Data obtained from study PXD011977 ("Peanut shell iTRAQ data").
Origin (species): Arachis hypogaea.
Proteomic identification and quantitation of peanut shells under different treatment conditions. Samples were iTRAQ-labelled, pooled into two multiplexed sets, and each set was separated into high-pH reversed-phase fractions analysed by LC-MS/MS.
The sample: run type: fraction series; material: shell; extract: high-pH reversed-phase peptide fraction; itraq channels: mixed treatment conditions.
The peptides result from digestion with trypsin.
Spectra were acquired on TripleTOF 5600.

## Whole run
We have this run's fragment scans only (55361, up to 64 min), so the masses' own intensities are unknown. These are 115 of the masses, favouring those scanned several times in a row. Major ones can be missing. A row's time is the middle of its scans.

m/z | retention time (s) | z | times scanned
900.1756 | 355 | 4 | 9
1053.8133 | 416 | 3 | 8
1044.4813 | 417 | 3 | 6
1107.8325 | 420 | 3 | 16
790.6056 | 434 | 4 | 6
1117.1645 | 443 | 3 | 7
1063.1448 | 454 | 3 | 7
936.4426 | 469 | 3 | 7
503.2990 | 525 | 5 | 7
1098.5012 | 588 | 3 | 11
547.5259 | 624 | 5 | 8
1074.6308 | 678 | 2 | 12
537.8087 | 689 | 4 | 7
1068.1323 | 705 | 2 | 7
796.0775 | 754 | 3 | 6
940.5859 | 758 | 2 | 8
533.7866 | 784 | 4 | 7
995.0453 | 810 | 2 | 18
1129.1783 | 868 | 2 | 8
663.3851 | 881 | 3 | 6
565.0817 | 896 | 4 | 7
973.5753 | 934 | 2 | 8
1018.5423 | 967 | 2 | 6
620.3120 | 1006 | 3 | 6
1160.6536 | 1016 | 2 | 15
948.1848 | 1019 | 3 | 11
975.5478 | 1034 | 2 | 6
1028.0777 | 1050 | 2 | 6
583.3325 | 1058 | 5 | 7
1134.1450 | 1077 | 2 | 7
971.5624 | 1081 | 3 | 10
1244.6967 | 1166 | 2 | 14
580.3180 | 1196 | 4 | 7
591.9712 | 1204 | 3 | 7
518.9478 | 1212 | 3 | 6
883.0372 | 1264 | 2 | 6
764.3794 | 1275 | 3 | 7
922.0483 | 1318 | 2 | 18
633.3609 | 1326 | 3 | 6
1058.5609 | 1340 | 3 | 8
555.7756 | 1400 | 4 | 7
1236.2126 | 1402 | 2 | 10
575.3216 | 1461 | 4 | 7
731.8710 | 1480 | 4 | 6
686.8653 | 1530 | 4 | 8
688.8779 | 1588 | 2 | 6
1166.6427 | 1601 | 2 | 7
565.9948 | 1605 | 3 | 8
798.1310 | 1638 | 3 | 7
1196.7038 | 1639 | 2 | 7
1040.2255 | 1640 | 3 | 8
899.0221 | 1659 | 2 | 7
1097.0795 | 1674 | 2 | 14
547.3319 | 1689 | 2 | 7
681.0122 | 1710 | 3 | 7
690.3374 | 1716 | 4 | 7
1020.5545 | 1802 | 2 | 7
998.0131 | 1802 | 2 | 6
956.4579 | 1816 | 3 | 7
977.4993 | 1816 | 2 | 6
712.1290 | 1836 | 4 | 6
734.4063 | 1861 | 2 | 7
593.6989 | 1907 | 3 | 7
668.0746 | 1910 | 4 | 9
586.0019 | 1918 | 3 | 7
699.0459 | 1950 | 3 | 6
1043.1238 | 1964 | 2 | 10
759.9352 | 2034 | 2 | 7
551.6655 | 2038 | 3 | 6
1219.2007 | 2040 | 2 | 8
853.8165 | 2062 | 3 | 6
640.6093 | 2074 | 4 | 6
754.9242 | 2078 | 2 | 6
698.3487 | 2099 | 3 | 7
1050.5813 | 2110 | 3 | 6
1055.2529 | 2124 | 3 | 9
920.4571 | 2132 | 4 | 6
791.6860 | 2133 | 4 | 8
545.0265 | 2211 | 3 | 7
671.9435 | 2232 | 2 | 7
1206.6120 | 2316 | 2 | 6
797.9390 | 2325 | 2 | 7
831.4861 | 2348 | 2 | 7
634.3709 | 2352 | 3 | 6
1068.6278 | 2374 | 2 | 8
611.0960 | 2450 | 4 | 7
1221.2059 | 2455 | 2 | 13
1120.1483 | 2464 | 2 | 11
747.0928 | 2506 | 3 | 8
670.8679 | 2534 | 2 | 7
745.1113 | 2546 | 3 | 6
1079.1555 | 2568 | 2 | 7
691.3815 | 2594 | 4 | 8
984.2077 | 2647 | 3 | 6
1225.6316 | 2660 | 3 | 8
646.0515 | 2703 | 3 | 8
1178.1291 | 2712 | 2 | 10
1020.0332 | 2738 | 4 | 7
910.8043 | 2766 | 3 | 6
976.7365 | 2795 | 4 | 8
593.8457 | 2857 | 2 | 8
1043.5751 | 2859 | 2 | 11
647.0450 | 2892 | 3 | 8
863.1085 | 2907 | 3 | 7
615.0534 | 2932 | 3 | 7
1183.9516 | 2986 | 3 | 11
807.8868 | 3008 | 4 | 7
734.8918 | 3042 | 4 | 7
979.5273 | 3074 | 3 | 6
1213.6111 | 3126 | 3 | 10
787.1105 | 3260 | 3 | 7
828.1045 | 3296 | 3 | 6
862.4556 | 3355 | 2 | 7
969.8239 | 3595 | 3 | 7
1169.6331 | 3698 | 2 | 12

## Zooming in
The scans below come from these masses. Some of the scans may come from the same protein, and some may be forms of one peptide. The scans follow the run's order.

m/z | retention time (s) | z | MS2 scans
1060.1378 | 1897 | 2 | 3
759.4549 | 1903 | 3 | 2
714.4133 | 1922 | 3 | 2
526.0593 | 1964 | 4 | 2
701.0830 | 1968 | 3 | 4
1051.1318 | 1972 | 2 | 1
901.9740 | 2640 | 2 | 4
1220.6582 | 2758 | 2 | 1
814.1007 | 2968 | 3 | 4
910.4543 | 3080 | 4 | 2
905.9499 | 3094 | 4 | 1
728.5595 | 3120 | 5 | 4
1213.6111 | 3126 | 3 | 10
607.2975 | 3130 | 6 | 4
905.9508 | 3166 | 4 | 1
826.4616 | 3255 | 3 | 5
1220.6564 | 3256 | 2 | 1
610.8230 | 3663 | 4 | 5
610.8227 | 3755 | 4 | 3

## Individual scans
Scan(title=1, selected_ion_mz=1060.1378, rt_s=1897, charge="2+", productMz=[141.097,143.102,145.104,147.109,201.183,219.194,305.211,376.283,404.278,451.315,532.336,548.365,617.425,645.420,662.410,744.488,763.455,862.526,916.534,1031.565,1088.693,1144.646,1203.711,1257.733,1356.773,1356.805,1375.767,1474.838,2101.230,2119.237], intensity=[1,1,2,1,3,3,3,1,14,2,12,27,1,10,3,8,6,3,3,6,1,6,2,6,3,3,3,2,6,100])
Peptide matches:
1. (itraq8)-VQIVGDDLLVTNPK(itraq8) - 99%
From: phosphopyruvate hydratase (Ahy_B06g082926, A0A444YP26)
Ion assignments: 305.211 = intact tag, 376.283 = a1, 404.278 = b1, 451.315 = y1, 532.336 = b2, 548.365 = y2, 617.425 = a3, 645.420 = b3, 662.410 = y3, 744.488 = b4, 763.455 = y4, 862.526 = y5, 916.534 = b6, 1031.565 = b7, 1088.693 = y7, 1144.646 = b8, 1203.711 = y8, 1257.733 = b9, 1356.805 = b10, 1375.767 = y10, 1474.838 = y11, 2119.237 = precursor

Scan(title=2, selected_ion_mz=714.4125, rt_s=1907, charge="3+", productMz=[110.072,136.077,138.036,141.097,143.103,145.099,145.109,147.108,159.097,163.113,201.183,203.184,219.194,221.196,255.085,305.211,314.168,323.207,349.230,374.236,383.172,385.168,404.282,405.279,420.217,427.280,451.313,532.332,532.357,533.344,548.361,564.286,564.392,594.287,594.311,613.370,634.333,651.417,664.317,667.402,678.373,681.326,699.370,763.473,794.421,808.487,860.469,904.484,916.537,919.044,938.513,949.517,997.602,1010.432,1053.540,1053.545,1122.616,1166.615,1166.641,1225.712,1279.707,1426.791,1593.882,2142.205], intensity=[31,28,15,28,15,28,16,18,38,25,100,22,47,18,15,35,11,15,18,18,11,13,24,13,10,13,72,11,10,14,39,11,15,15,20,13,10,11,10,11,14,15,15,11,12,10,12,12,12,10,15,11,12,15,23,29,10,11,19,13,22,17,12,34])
Compared with scan 1, the neutral mass is about 21.95 Da heavier. Shared peaks include scan 1's b1, b2, b6, y1, y2 and y4. Shifted by that mass: scan 1's b9 to 1279.707.
Peptide matches:
1. (itraq8)-VQIVGDDLLVTNPK(itraq8), carrying a sodium ion in place of a proton (+21.982 Da) at an undetermined site - 90%
From: phosphopyruvate hydratase (Ahy_B06g082926, A0A444YP26)
Ion assignments: 305.211 = intact tag, 404.282 = b1, 451.313 = y1, 532.332 = b2, 548.361 = y2, 699.370 = y10^2, 763.473 = y4, 860.469 = y13-H2O^2, 916.537 = b6, 1053.545 = b7, 1166.641 = b8, 1225.712 = y8, 1279.707 = b9, 1593.882 = b12

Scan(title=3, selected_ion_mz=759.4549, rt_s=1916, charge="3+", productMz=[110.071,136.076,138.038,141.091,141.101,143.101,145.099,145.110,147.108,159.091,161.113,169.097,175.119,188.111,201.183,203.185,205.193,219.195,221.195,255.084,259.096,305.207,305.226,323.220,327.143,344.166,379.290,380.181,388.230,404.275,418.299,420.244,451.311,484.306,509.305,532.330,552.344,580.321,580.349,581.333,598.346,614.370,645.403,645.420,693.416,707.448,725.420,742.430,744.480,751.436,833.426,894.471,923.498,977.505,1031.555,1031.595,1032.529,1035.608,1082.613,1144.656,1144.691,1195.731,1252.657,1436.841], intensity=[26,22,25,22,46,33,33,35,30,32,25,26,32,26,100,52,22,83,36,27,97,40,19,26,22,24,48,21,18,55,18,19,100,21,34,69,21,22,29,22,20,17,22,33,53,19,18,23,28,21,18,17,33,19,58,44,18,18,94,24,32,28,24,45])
Peptide matches:
1. (itraq8)-VQIVGDDLLVTNPK(itraq8)R with an M+1 precursor - 60%
2. (itraq8)-VQIVGDDLLVTN(deam)PK(itraq8)R - 10%
3. something else - 30%
The 1 Da shift has two readings: isotope or deamidation.
From: phosphopyruvate hydratase (Ahy_B06g082926, A0A444YP26), if the peptide is right
Ion assignments, taking the likeliest candidate: 175.119 = y1, 305.207 = intact tag, 404.275 = b1, 532.330 = b2, 645.420 = b3, 744.480 = b4, 1031.555 = b7, 1144.656 = b8

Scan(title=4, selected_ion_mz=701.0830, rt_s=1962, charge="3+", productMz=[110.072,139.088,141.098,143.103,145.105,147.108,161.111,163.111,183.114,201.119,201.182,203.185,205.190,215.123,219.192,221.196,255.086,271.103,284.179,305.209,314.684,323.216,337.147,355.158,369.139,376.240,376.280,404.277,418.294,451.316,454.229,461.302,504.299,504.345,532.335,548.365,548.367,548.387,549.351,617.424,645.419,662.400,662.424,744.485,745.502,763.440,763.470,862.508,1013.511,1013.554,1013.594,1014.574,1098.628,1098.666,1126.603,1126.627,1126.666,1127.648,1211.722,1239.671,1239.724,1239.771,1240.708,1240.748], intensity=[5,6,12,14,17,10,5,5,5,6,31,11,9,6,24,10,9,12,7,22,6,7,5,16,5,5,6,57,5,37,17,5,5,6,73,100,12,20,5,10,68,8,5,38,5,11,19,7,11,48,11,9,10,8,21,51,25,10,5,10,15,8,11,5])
Peptide matches:
1. (itraq8)-VQIVGDD(-h2o)LLVTNPK(itraq8) - 50%
2. (itraq8)-VQIVGD(-h2o)DLLVTNPK(itraq8) - 40%
The peaks do not settle the modification site.
From: phosphopyruvate hydratase (Ahy_B06g082926, A0A444YP26)
Ion assignments, taking the likeliest candidate: 305.209 = intact tag, 369.139 = internal VGDD(-h2o), 376.280 = a1, 404.277 = b1, 451.316 = y1, 504.345 = a2, 532.335 = b2, 548.367 = y2, 617.424 = a3, 645.419 = b3, 662.400 = y3, 744.485 = b4, 763.470 = y4, 862.508 = y5, 1013.554 = b7, 1126.627 = b8, 1211.722 = a9, 1239.724 = b9

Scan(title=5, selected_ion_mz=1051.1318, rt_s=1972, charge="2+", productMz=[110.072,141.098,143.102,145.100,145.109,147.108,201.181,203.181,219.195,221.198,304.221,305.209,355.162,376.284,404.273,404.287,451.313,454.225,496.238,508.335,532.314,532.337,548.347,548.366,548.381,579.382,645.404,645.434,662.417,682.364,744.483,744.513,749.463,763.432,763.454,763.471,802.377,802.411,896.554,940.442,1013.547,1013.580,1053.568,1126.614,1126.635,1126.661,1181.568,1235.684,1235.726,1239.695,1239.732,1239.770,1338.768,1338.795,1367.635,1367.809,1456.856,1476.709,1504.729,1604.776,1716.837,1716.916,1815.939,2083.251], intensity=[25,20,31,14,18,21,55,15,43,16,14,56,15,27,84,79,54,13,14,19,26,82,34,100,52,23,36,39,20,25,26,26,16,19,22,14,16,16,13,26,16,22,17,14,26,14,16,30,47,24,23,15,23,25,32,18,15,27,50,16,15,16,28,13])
Peptide matches:
1. (itraq8)-VQIVGD(-h2o)DLLVTNPK(itraq8) - 45%
2. (itraq8)-VQIVGDD(-h2o)LLVTNPK(itraq8) - 40%
The peaks do not settle the modification site.
From: phosphopyruvate hydratase (Ahy_B06g082926, A0A444YP26)
Ion assignments, taking the likeliest candidate: 305.209 = intact tag, 376.284 = a1, 404.287 = b1, 451.313 = y1, 532.337 = b2, 548.366 = y2, 645.434 = b3, 662.417 = y3, 744.483 = b4, 763.454 = y4, 1013.547 = b7, 1126.635 = b8, 1239.732 = b9, 1338.795 = b10, 1456.856 = y11

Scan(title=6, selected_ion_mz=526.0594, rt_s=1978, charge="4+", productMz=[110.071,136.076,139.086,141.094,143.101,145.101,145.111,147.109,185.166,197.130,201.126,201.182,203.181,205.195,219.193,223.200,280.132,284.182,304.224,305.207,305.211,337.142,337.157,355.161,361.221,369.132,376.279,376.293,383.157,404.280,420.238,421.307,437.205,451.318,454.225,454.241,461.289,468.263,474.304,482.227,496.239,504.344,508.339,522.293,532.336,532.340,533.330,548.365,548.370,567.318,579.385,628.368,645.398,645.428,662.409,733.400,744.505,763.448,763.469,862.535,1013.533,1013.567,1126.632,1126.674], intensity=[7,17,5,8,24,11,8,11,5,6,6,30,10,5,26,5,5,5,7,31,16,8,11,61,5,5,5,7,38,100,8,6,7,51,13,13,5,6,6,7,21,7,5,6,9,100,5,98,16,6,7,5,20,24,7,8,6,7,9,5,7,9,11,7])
Peptide matches:
1. (itraq8)-VQIVGDD(-h2o)LLVTNPK(itraq8) - 45%
2. (itraq8)-VQIVGD(-h2o)DLLVTNPK(itraq8) - 40%
The peaks do not settle the modification site.
From: phosphopyruvate hydratase (Ahy_B06g082926, A0A444YP26)
Ion assignments, taking the likeliest candidate: 305.211 = intact tag, 376.293 = a1, 383.157 = internal GDD(-h2o)L, 404.280 = b1, 451.318 = y1, 504.344 = a2, 532.340 = b2, 548.370 = y2, 645.398 = y3-NH3, 645.428 = b3, 662.409 = y3, 744.505 = b4, 763.469 = y4, 862.535 = y5, 1013.567 = b7, 1126.632 = b8

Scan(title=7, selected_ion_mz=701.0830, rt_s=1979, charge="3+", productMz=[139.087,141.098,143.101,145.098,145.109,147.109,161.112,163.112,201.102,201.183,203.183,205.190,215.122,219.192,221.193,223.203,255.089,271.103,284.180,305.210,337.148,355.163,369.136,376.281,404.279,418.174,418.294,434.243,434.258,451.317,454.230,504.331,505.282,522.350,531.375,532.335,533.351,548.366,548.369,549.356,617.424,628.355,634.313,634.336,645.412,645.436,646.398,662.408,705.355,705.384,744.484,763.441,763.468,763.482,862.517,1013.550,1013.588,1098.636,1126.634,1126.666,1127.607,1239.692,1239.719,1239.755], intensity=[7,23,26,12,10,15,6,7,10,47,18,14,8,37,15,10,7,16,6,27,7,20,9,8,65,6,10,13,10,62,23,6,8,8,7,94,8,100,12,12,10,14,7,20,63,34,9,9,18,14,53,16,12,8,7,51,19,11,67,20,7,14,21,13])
Peptide matches:
1. (itraq8)-VQIVGDD(-h2o)LLVTNPK(itraq8) - 50%
2. (itraq8)-VQIVGD(-h2o)DLLVTNPK(itraq8) - 40%
The peaks do not settle the modification site.
From: phosphopyruvate hydratase (Ahy_B06g082926, A0A444YP26)
Ion assignments, taking the likeliest candidate: 305.210 = intact tag, 369.136 = internal VGDD(-h2o), 376.281 = a1, 404.279 = b1, 451.317 = y1, 532.335 = b2, 548.369 = y2, 617.424 = a3, 645.412 = b3, 662.408 = y3, 744.484 = b4, 763.468 = y4, 862.517 = y5, 1013.550 = b7, 1098.636 = a8, 1126.634 = b8, 1239.719 = b9

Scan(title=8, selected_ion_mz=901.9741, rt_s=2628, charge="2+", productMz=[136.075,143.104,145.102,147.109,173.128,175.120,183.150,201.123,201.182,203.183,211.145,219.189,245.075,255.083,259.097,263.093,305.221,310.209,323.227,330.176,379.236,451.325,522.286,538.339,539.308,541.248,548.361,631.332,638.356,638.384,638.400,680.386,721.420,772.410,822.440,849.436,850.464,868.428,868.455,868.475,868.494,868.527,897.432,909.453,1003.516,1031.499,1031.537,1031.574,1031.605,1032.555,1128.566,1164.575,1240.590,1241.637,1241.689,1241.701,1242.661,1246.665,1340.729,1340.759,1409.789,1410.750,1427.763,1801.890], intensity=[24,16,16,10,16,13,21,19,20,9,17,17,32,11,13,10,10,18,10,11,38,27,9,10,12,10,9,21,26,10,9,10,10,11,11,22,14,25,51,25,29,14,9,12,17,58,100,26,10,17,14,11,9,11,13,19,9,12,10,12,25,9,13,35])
Peptide matches:
1. (itraq8)-SFVTEYPIVSIED - 99%
From: phosphopyruvate hydratase (Ahy_B06g082926, A0A444YP26)
Ion assignments: 136.075 = imm. Y, 245.075 = y2-H2O, 539.308 = b2, 638.384 = b3, 721.420 = b4-H2O, 772.410 = y7, 850.464 = b5-H2O, 868.475 = b5, 1031.537 = b6, 1128.566 = b7, 1241.689 = b8, 1340.729 = b9, 1409.789 = b10-H2O, 1427.763 = b10

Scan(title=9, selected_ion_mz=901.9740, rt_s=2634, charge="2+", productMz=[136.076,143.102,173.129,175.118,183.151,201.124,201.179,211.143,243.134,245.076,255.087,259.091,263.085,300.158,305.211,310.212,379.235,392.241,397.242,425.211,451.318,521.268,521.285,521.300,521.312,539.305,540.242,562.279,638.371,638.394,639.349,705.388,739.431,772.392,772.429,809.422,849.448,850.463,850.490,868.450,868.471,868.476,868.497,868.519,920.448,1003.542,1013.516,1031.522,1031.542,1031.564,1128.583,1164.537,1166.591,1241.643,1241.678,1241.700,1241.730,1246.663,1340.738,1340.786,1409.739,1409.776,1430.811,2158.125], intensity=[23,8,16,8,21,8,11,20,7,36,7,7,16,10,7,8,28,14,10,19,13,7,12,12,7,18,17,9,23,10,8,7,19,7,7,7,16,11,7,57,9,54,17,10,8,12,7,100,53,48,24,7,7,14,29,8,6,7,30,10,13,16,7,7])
Same precursor as scan 8 and at about the same time. Recurring here: scan 8's b2, b3, b5, b6, b7, b8 and b9.
Peptide matches:
1. (itraq8)-SFVTEYPIVSIED - 99%
From: phosphopyruvate hydratase (Ahy_B06g082926, A0A444YP26)
Ion assignments: 136.076 = imm. Y, 245.076 = y2-H2O, 263.085 = y2, 305.211 = intact tag, 310.212 = internal PIV, 392.241 = b1, 397.242 = internal PIVS, 521.300 = b2-H2O, 539.305 = b2, 562.279 = y5, 638.371 = b3, 739.431 = b4, 850.463 = b5-H2O, 868.471 = b5, 1003.542 = a6, 1013.516 = b6-H2O, 1031.542 = b6, 1128.583 = b7, 1241.678 = b8, 1340.738 = b9, 1409.776 = b10-H2O

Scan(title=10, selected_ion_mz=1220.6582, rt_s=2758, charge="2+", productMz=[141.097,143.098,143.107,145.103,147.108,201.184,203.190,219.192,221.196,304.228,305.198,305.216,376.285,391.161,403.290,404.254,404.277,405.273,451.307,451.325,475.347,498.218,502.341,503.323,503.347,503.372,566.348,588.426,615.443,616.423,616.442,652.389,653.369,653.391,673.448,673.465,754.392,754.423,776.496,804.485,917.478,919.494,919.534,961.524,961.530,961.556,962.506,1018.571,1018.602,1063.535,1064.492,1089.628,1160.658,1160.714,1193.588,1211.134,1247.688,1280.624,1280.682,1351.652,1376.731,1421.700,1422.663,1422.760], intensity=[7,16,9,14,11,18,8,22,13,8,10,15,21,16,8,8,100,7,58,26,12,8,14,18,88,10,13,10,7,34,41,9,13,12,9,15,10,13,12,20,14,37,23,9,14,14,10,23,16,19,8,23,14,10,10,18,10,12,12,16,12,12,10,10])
Peptide matches:
1. (itraq8)-VVIGMDVAASEFYTSDK(itraq8) - 99%
From: phosphopyruvate hydratase (Ahy_B06g082926, A0A444YP26)
Ion assignments: 376.285 = a1, 404.277 = b1, 451.325 = y1, 475.347 = a2, 503.347 = b2, 566.348 = y2, 588.426 = a3, 616.442 = b3, 653.369 = y3, 673.448 = b4, 754.423 = y4, 776.496 = a5, 804.485 = b5, 917.478 = y5, 919.534 = b6, 1018.602 = b7, 1089.628 = b8, 1160.658 = b9, 1193.588 = y7, 1247.688 = b10, 1280.624 = y8, 1351.652 = y9, 1376.731 = b11

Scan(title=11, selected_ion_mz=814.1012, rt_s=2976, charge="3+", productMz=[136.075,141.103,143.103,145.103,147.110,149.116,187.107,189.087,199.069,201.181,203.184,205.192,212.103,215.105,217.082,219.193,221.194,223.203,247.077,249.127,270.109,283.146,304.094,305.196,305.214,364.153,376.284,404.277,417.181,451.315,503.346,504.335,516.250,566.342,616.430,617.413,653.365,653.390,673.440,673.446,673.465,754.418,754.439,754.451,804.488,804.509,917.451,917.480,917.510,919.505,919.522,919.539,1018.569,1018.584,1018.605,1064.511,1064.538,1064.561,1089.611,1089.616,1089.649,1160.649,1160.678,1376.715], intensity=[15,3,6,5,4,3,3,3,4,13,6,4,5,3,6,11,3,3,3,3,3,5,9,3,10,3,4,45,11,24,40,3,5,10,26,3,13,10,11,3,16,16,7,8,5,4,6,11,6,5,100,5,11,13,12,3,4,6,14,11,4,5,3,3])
The same neutral mass as scan 10, in a different charge state, but 4 min later. The peaks in common include scan 10's b8, b9, b11, y1, y2, y3, y4 and y5.
Peptide matches:
1. (itraq8)-VVIGMDVAASEFYTSDK(itraq8) - 99%
From: phosphopyruvate hydratase (Ahy_B06g082926, A0A444YP26)
Ion assignments: 136.075 = imm. Y, 189.087 = internal TS, 199.069 = internal SE-H2O, 217.082 = internal SE, 304.094 = internal GMD, 376.284 = a1, 404.277 = b1, 451.315 = y1, 503.346 = b2, 566.342 = y2, 616.430 = b3, 653.365 = y3, 673.446 = b4, 754.418 = y4, 804.488 = b5, 917.480 = y5, 919.522 = b6, 1018.584 = b7, 1064.561 = y6, 1089.616 = b8, 1160.649 = b9, 1376.715 = b11

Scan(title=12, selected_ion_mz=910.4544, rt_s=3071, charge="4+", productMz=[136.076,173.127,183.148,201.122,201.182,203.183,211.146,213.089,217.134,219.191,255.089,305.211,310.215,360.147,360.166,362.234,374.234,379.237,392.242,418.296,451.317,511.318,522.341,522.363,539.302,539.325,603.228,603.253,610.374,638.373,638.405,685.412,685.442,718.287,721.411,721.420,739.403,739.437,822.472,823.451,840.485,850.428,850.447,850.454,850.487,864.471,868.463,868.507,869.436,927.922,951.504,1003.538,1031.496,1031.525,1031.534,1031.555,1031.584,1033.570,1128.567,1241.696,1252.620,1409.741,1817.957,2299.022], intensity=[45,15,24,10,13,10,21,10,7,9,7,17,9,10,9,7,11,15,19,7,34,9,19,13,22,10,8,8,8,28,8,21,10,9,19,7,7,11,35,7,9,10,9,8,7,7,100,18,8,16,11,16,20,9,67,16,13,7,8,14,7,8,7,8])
Compared with scan 8, the neutral mass is about 1835.85 Da heavier. Recurring here: scan 8's b2, b3, b5, b6, b7 and b8.
Peptide matches:
1. (itraq8)-SFVTEYPIVSIEDPFDQDDWEHYAK(itraq8) - 99%
From: phosphopyruvate hydratase (Ahy_B06g082926, A0A444YP26)
Ion assignments: 136.076 = imm. Y, 173.127 = internal VT-CO, 201.122 = internal VT, 305.211 = intact tag, 392.242 = b1, 451.317 = y1, 511.318 = a2, 522.363 = y2, 539.302 = b2, 610.374 = a3, 638.373 = b3, 685.412 = y3, 721.420 = b4-H2O, 739.437 = b4, 822.472 = y4, 850.454 = b5-H2O, 868.463 = b5, 927.922 = y12^2, 951.504 = y5, 1003.538 = a6, 1031.534 = b6, 1128.567 = b7, 1241.696 = b8, 1252.620 = y7, 1409.741 = b10-H2O, 2299.022 = y16

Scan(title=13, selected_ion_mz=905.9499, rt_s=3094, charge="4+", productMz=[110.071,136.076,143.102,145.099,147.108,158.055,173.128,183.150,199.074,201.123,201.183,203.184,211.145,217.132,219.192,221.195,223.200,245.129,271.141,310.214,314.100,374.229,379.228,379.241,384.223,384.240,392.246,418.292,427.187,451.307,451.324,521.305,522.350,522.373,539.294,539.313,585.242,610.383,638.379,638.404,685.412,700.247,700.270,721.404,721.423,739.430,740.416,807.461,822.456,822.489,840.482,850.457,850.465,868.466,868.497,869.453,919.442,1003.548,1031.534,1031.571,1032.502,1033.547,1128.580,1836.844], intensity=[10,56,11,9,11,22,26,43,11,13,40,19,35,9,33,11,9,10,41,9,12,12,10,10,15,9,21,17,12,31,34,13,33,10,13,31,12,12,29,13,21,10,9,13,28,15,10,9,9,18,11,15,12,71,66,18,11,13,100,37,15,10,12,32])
Peptide matches:
1. (itraq8)-SFVTEYPIVSIEDPFD(-h2o)QDDWEHYAK(itraq8) - 25%
2. (itraq8)-SFVTEYPIVSIEDPFDQD(-h2o)DWEHYAK(itraq8) - 25%
3. (itraq8)-SFVTEYPIVSIEDPFDQDD(-h2o)WEHYAK(itraq8) - 25%
4. (itraq8)-SFVTEYPIVSIED(-h2o)PFDQDDWEHYAK(itraq8) - 5%
5. something else - 20%
The peaks do not settle the modification site.
From: phosphopyruvate hydratase (Ahy_B06g082926, A0A444YP26), if the peptide is right
Ion assignments, taking the likeliest candidate: 110.071 = imm. H, 136.076 = imm. Y, 173.128 = internal VT-CO, 183.150 = internal PI-CO, 201.123 = internal VT, 211.145 = internal PI, 217.132 = internal PF-CO, 245.129 = internal PF, 310.214 = internal PIV, 392.246 = b1, 451.324 = y1, 521.305 = b2-H2O, 522.350 = y2, 539.313 = b2, 610.383 = a3, 638.379 = b3, 685.412 = y3, 721.423 = b4-H2O, 739.430 = b4, 822.489 = y4, 850.465 = b5-H2O, 868.466 = b5, 1031.534 = b6, 1128.580 = b7, 1836.844 = y12

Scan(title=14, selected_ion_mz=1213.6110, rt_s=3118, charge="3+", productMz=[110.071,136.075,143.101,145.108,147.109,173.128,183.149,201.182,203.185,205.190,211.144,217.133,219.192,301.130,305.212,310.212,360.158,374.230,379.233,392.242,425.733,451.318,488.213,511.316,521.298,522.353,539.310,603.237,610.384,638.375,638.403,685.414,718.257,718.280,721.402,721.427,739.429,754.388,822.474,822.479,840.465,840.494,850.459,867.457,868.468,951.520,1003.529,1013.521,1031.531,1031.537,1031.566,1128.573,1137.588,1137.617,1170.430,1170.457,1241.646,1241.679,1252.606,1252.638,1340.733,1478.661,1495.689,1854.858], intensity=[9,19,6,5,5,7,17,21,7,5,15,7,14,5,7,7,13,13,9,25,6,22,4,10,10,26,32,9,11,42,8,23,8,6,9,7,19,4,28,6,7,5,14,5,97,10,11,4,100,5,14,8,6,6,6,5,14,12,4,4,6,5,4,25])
Same neutral mass as scan 12, in a different charge state. Shared peaks include scan 12's b7, b8, y1, y2, y3, y4, y5 and y7.
Peptide matches:
1. (itraq8)-SFVTEYPIVSIEDPFDQDDWEHYAK(itraq8) - 99%
From: phosphopyruvate hydratase (Ahy_B06g082926, A0A444YP26)
Ion assignments: 110.071 = imm. H, 136.075 = imm. Y, 183.149 = internal PI-CO, 211.144 = internal PI, 301.130 = internal HY, 305.212 = intact tag, 310.212 = internal PIV, 392.242 = b1, 451.318 = y1, 488.213 = internal PFDQ, 511.316 = a2, 521.298 = b2-H2O, 522.353 = y2, 539.310 = b2, 603.237 = internal PFDQD, 610.384 = a3, 638.375 = b3, 685.414 = y3, 721.427 = b4-H2O, 739.429 = b4, 822.479 = y4, 850.459 = b5-H2O, 868.468 = b5, 951.520 = y5, 1013.521 = b6-H2O, 1031.537 = b6, 1128.573 = b7, 1137.588 = y6, 1241.679 = b8, 1252.638 = y7, 1340.733 = b9, 1478.661 = y9-NH3, 1495.689 = y9, 1854.858 = y12

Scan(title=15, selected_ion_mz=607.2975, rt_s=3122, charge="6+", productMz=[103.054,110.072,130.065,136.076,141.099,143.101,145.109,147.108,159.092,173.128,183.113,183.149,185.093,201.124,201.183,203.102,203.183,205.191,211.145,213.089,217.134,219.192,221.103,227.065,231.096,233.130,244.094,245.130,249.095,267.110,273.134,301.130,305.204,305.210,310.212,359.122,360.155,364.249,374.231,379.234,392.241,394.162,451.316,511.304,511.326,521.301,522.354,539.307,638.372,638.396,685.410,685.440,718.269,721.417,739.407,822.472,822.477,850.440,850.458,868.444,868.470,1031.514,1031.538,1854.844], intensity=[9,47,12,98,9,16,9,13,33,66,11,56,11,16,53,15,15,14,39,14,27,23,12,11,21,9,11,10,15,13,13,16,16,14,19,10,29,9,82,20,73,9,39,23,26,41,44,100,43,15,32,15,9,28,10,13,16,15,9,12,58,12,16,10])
Same neutral mass as scan 12, in a different charge state. Shared peaks include that scan's b2, b3, b5, b6, y1, y2, y3 and y4.
Peptide matches:
1. (itraq8)-SFVTEYPIVSIEDPFDQDDWEHYAK(itraq8) - 90%
From: phosphopyruvate hydratase (Ahy_B06g082926, A0A444YP26)
Ion assignments: 110.072 = imm. H, 136.076 = imm. Y, 159.092 = imm. W, 173.128 = internal VT-CO, 183.113 = internal VT-H2O, 183.149 = internal PI-CO, 201.124 = internal VT, 203.102 = internal TE-CO, 211.145 = internal PI, 231.096 = internal TE, 273.134 = internal HY-CO, 301.130 = internal HY, 305.210 = intact tag, 310.212 = internal PIV, 360.155 = internal DPF, 364.249 = a1, 392.241 = b1, 451.316 = y1, 511.326 = a2, 521.301 = b2-H2O, 522.354 = y2, 539.307 = b2, 638.372 = b3, 685.410 = y3, 721.417 = b4-H2O, 822.477 = y4, 850.458 = b5-H2O, 868.470 = b5, 1031.538 = b6, 1854.844 = y12

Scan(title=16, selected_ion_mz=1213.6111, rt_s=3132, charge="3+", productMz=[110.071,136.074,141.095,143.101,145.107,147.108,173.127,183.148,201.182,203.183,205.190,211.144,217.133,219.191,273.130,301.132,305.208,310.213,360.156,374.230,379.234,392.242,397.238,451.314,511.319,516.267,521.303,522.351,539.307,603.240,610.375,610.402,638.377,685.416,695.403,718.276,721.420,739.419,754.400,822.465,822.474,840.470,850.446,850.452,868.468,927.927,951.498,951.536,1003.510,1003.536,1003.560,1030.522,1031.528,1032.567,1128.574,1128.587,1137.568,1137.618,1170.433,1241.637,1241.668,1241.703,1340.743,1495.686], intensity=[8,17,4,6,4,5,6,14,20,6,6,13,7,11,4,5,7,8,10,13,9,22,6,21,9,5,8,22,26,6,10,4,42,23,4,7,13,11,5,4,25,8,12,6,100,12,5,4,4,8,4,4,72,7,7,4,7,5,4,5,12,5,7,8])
The same precursor as scan 14 and at about the same time. Shared peaks include that scan's b7, b8, b9, y1, y2, y3, y4 and y9.
Peptide matches:
1. (itraq8)-SFVTEYPIVSIEDPFDQDDWEHYAK(itraq8) - 99%
From: phosphopyruvate hydratase (Ahy_B06g082926, A0A444YP26)
Ion assignments: 110.071 = imm. H, 136.074 = imm. Y, 183.148 = internal PI-CO, 211.144 = internal PI, 305.208 = intact tag, 310.213 = internal PIV, 392.242 = b1, 451.314 = y1, 511.319 = a2, 521.303 = b2-H2O, 522.351 = y2, 539.307 = b2, 603.240 = internal PFDQD, 610.375 = a3, 638.377 = b3, 685.416 = y3, 721.420 = b4-H2O, 739.419 = b4, 822.474 = y4, 840.470 = a5, 850.452 = b5-H2O, 868.468 = b5, 927.927 = y12^2, 951.498 = y5, 1003.536 = a6, 1031.528 = b6, 1128.587 = b7, 1241.668 = b8, 1340.743 = b9, 1495.686 = y9

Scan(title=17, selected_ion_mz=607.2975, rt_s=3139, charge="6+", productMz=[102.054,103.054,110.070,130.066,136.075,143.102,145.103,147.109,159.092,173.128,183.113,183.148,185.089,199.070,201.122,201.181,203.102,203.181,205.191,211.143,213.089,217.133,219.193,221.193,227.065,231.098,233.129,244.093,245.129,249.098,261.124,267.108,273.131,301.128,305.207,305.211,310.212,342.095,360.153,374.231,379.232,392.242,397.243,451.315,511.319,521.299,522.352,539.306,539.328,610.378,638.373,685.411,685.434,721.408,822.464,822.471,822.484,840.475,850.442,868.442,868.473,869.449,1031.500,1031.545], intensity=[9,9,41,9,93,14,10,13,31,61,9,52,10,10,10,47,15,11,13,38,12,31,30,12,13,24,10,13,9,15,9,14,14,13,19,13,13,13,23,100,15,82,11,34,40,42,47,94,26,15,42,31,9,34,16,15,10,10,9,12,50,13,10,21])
Same precursor as scan 15 and at about the same time. Recurring here: scan 15's b2, b3, b5, b6, y1, y2, y3 and y4.
Peptide matches:
1. (itraq8)-SFVTEYPIVSIEDPFDQDDWEHYAK(itraq8) - 90%
From: phosphopyruvate hydratase (Ahy_B06g082926, A0A444YP26)
Ion assignments: 102.054 = imm. E, 110.070 = imm. H, 136.075 = imm. Y, 159.092 = imm. W, 173.128 = internal VT-CO, 183.113 = internal VT-H2O, 183.148 = internal PI-CO, 201.122 = internal VT, 203.102 = internal TE-CO, 211.143 = internal PI, 217.133 = internal PF-CO, 231.098 = internal TE, 244.093 = internal DQ, 245.129 = internal PF, 249.098 = internal EH-H2O, 267.108 = internal EH, 273.131 = internal HY-CO, 301.128 = internal HY, 305.211 = intact tag, 310.212 = internal PIV, 360.153 = internal DPF, 392.242 = b1, 397.243 = internal PIVS, 451.315 = y1, 511.319 = a2, 521.299 = b2-H2O, 522.352 = y2, 539.306 = b2, 610.378 = a3, 638.373 = b3, 685.411 = y3, 721.408 = b4-H2O, 822.471 = y4, 840.475 = a5, 850.442 = b5-H2O, 868.473 = b5, 1031.545 = b6

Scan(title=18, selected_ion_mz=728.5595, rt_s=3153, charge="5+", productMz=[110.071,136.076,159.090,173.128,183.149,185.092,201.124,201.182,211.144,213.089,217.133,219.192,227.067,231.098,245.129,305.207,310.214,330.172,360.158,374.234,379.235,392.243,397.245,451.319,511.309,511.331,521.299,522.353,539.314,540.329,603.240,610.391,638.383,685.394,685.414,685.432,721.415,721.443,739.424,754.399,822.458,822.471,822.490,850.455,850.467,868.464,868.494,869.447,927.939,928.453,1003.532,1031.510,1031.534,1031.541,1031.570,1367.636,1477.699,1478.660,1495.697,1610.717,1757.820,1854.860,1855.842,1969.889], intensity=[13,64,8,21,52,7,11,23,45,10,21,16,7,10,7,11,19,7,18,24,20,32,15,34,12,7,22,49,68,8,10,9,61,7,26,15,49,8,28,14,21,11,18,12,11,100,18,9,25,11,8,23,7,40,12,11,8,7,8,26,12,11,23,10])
Same neutral mass as scan 15, at another charge. The peaks in common include that scan's b3, b5, b6, y1, y2, y3, y4 and y12.
Peptide matches:
1. (itraq8)-SFVTEYPIVSIEDPFDQDDWEHYAK(itraq8) - 99%
From: phosphopyruvate hydratase (Ahy_B06g082926, A0A444YP26)
Ion assignments: 110.071 = imm. H, 136.076 = imm. Y, 159.090 = imm. W, 173.128 = internal VT-CO, 183.149 = internal PI-CO, 201.124 = internal VT, 211.144 = internal PI, 217.133 = internal PF-CO, 231.098 = internal TE, 245.129 = internal PF, 310.214 = internal PIV, 392.243 = b1, 397.245 = internal PIVS, 451.319 = y1, 511.309 = a2, 521.299 = b2-H2O, 522.353 = y2, 539.314 = b2, 603.240 = internal PFDQD, 610.391 = a3, 638.383 = b3, 685.414 = y3, 721.415 = b4-H2O, 739.424 = b4, 822.471 = y4, 850.467 = b5-H2O, 868.464 = b5, 927.939 = y12^2, 1003.532 = a6, 1031.534 = b6, 1367.636 = y8, 1477.699 = b22^2, 1478.660 = y9-NH3, 1495.697 = y9, 1610.717 = y10, 1757.820 = y11, 1854.860 = y12, 1969.889 = y13

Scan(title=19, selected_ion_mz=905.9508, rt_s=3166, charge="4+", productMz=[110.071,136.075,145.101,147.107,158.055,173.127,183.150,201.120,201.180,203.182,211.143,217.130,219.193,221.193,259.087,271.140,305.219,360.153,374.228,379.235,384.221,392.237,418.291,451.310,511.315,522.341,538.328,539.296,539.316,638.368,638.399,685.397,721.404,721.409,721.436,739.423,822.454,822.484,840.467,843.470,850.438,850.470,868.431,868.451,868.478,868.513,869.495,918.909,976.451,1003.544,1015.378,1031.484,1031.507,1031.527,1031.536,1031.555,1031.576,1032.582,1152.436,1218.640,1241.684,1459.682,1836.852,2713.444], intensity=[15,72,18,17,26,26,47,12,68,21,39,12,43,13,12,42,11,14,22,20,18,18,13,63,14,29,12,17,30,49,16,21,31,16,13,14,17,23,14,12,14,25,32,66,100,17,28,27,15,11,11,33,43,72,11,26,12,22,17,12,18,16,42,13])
Peptide matches:
1. (itraq8)-SFVTEYPIVSIEDPFDQD(-h2o)DWEHYAK(itraq8) - 10%
2. (itraq8)-SFVTEYPIVSIEDPFDQDD(-h2o)WEHYAK(itraq8) - 10%
3. (itraq8)-SFVTEYPIVSIEDPFD(-h2o)QDDWEHYAK(itraq8) - 10%
4. something else - 70%
The peaks do not settle the modification site.
From: phosphopyruvate hydratase (Ahy_B06g082926, A0A444YP26), if the peptide is right
Ion assignments, taking the likeliest candidate: 110.071 = imm. H, 136.075 = imm. Y, 392.237 = b1, 451.310 = y1, 511.315 = a2, 539.316 = b2, 721.409 = b4-H2O, 739.423 = b4, 822.484 = y4, 850.470 = b5-H2O, 868.478 = b5, 976.451 = y13^2, 1003.544 = a6, 1031.536 = b6, 1241.684 = b8, 1459.682 = y9-H2O, 1836.852 = y12

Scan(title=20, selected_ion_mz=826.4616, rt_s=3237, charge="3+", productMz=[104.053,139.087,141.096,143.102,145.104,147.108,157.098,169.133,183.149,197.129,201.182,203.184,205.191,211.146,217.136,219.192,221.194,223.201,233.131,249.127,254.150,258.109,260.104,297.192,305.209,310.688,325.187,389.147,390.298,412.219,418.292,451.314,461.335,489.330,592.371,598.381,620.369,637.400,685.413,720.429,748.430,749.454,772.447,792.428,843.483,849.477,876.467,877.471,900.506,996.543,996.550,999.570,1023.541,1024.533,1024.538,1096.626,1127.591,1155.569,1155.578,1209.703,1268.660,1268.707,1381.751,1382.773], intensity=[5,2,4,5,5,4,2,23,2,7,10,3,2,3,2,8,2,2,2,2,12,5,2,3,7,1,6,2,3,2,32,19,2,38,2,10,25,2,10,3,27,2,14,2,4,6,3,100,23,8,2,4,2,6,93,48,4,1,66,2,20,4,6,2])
Peptide matches:
1. (itraq8)-LAMQEFMILPVGASSFK(itraq8) - 99%
From: phosphopyruvate hydratase (Ahy_B06g082926, A0A444YP26)
Ion assignments: 104.053 = imm. M, 157.098 = internal VG, 169.133 = internal PV-CO, 197.129 = internal PV, 254.150 = internal PVG, 260.104 = internal MQ, 305.209 = intact tag, 325.187 = internal PVGA, 389.147 = internal MQE, 390.298 = a1, 412.219 = internal PVGAS, 418.292 = b1, 451.314 = y1, 461.335 = a2, 489.330 = b2, 592.371 = a3, 598.381 = y2, 620.369 = b3, 685.413 = y3, 720.429 = a4, 748.430 = b4, 772.447 = y4, 792.428 = y12-NH3^2, 843.483 = y5, 849.477 = a5, 877.471 = b5, 900.506 = y6, 996.543 = a6, 999.570 = y7, 1024.538 = b6, 1096.626 = y8, 1155.578 = b7, 1209.703 = y9, 1268.660 = b8, 1381.751 = b9

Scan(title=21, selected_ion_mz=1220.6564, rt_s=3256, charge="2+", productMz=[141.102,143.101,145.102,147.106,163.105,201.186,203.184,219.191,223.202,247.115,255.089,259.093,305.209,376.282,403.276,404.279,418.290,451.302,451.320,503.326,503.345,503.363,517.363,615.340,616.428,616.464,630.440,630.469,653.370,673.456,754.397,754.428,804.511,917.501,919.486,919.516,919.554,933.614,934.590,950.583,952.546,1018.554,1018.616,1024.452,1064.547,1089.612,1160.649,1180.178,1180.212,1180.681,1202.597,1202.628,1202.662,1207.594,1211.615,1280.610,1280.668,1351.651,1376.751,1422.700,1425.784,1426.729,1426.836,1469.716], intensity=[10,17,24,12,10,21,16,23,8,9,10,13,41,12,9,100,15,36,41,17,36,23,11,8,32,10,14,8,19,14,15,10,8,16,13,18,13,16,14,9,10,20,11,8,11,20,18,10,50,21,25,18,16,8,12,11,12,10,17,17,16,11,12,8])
The same precursor as scan 10, but 8 min later. The peaks in common include that scan's b8, b9, b11, y1, y3, y4, y8 and y9.
Peptide matches:
1. (itraq8)-VVIGMDVAASEFYTSDK(itraq8) - 99%
From: phosphopyruvate hydratase (Ahy_B06g082926, A0A444YP26)
Ion assignments: 305.209 = intact tag, 376.282 = a1, 404.279 = b1, 451.320 = y1, 503.345 = b2, 616.428 = b3, 653.370 = y3, 673.456 = b4, 754.428 = y4, 804.511 = b5, 917.501 = y5, 919.516 = b6, 1064.547 = y6, 1089.612 = b8, 1160.649 = b9, 1211.615 = precursor-H2O^2, 1280.610 = y8, 1351.651 = y9, 1376.751 = b11, 1422.700 = y10

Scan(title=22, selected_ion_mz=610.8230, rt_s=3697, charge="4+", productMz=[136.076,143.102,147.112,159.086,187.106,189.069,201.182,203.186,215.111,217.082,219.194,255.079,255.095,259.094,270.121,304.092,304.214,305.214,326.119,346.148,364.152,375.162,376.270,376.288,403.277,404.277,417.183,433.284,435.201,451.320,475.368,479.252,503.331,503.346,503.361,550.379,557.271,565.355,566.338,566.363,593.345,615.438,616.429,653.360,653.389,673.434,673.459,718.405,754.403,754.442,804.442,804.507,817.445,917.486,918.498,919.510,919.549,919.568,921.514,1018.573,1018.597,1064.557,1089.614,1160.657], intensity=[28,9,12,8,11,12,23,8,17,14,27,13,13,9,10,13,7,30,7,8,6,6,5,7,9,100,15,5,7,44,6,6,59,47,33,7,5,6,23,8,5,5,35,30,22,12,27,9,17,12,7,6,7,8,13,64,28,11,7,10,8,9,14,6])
Same neutral mass as scan 11, at another charge, but 12 min later. Shared peaks include that scan's b6, b7, b8, b9, y1, y2, y5 and y6.
Peptide matches:
1. (itraq8)-VVIGMDVAASEFYTSDK(itraq8) - 99%
From: phosphopyruvate hydratase (Ahy_B06g082926, A0A444YP26)
Ion assignments: 136.076 = imm. Y, 189.069 = internal GM, 217.082 = internal SE, 364.152 = internal SEF, 376.288 = a1, 404.277 = b1, 451.320 = y1, 503.346 = b2, 566.338 = y2, 616.429 = b3, 653.389 = y3, 673.459 = b4, 804.507 = b5, 917.486 = y5, 919.510 = b6, 1018.597 = b7, 1064.557 = y6, 1089.614 = b8, 1160.657 = b9

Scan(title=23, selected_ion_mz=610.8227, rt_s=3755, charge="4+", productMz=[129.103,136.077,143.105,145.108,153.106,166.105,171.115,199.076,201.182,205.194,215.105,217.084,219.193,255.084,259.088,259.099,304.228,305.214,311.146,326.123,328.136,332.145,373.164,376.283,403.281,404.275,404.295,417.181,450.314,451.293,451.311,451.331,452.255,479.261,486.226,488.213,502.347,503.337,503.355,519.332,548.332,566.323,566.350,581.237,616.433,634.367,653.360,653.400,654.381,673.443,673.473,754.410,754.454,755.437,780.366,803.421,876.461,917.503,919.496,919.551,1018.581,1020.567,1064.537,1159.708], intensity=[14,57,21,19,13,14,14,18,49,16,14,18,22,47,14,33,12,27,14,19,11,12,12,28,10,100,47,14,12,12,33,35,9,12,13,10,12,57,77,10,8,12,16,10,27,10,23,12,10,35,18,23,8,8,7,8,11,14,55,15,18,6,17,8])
The same precursor as scan 22. Recurring here: that scan's b3, b4, b6, b7, y1, y2, y5 and y6.
Peptide matches:
1. (itraq8)-VVIGMDVAASEFYTSDK(itraq8) - 99%
From: phosphopyruvate hydratase (Ahy_B06g082926, A0A444YP26)
Ion assignments: 136.077 = imm. Y, 376.283 = a1, 404.275 = b1, 451.311 = y1, 503.355 = b2, 548.332 = y2-H2O, 566.350 = y2, 616.433 = b3, 653.360 = y3, 673.443 = b4, 754.410 = y4, 917.503 = y5, 919.496 = b6, 1018.581 = b7, 1064.537 = y6

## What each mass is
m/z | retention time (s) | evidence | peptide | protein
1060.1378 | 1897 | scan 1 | (itraq8)-VQIVGDDLLVTNPK(itraq8) | phosphopyruvate hydratase (A0A444YP26)
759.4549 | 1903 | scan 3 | (itraq8)-VQIVGDDLLVTNPK(itraq8)R with an M+1 precursor (uncertain) | phosphopyruvate hydratase (A0A444YP26), if the peptide is right
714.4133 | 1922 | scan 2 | (itraq8)-VQIVGDDLLVTNPK(itraq8) with a sodium ion in place of a proton (+21.982 Da) (unlocalised) | phosphopyruvate hydratase (A0A444YP26)
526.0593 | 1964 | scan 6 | (itraq8)-VQIVGDD(-h2o)LLVTNPK(itraq8) (site uncertain) | phosphopyruvate hydratase (A0A444YP26)
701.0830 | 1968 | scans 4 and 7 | (itraq8)-VQIVGDD(-h2o)LLVTNPK(itraq8) (site uncertain) | phosphopyruvate hydratase (A0A444YP26)
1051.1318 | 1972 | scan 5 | (itraq8)-VQIVGD(-h2o)DLLVTNPK(itraq8) (site uncertain) | phosphopyruvate hydratase (A0A444YP26)
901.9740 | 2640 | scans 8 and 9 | (itraq8)-SFVTEYPIVSIED | phosphopyruvate hydratase (A0A444YP26)
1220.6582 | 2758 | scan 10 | (itraq8)-VVIGMDVAASEFYTSDK(itraq8) | phosphopyruvate hydratase (A0A444YP26)
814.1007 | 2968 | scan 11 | (itraq8)-VVIGMDVAASEFYTSDK(itraq8) | phosphopyruvate hydratase (A0A444YP26)
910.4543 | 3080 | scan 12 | (itraq8)-SFVTEYPIVSIEDPFDQDDWEHYAK(itraq8) | phosphopyruvate hydratase (A0A444YP26)
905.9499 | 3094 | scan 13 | (itraq8)-SFVTEYPIVSIEDPFD(-h2o)QDDWEHYAK(itraq8) (only a guess) | phosphopyruvate hydratase (A0A444YP26), if the peptide is right
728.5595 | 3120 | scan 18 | (itraq8)-SFVTEYPIVSIEDPFDQDDWEHYAK(itraq8) | phosphopyruvate hydratase (A0A444YP26)
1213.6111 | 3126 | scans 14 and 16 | (itraq8)-SFVTEYPIVSIEDPFDQDDWEHYAK(itraq8) | phosphopyruvate hydratase (A0A444YP26)
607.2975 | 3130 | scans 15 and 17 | (itraq8)-SFVTEYPIVSIEDPFDQDDWEHYAK(itraq8) | phosphopyruvate hydratase (A0A444YP26)
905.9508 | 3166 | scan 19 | (itraq8)-SFVTEYPIVSIEDPFDQD(-h2o)DWEHYAK(itraq8) (only a guess) | phosphopyruvate hydratase (A0A444YP26), if the peptide is right
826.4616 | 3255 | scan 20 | (itraq8)-LAMQEFMILPVGASSFK(itraq8) | phosphopyruvate hydratase (A0A444YP26)
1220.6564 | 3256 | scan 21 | (itraq8)-VVIGMDVAASEFYTSDK(itraq8) | phosphopyruvate hydratase (A0A444YP26)
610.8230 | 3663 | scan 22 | (itraq8)-VVIGMDVAASEFYTSDK(itraq8) | phosphopyruvate hydratase (A0A444YP26)
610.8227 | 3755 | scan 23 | (itraq8)-VVIGMDVAASEFYTSDK(itraq8) | phosphopyruvate hydratase (A0A444YP26)

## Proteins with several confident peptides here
- Scans 1, 2, 4, 5, 6, 7, 8, 9, 10, 11, 12, 14, 15, 16, 17, 18, 20, 21, 22 and 23: 5 peptides of phosphopyruvate hydratase (Ahy_B06g082926, A0A444YP26). These scans cover residues 168-184, 245-261, 289-313 and 322-335 of its 444 residues. Scans 3, 13 and 19 may belong here too.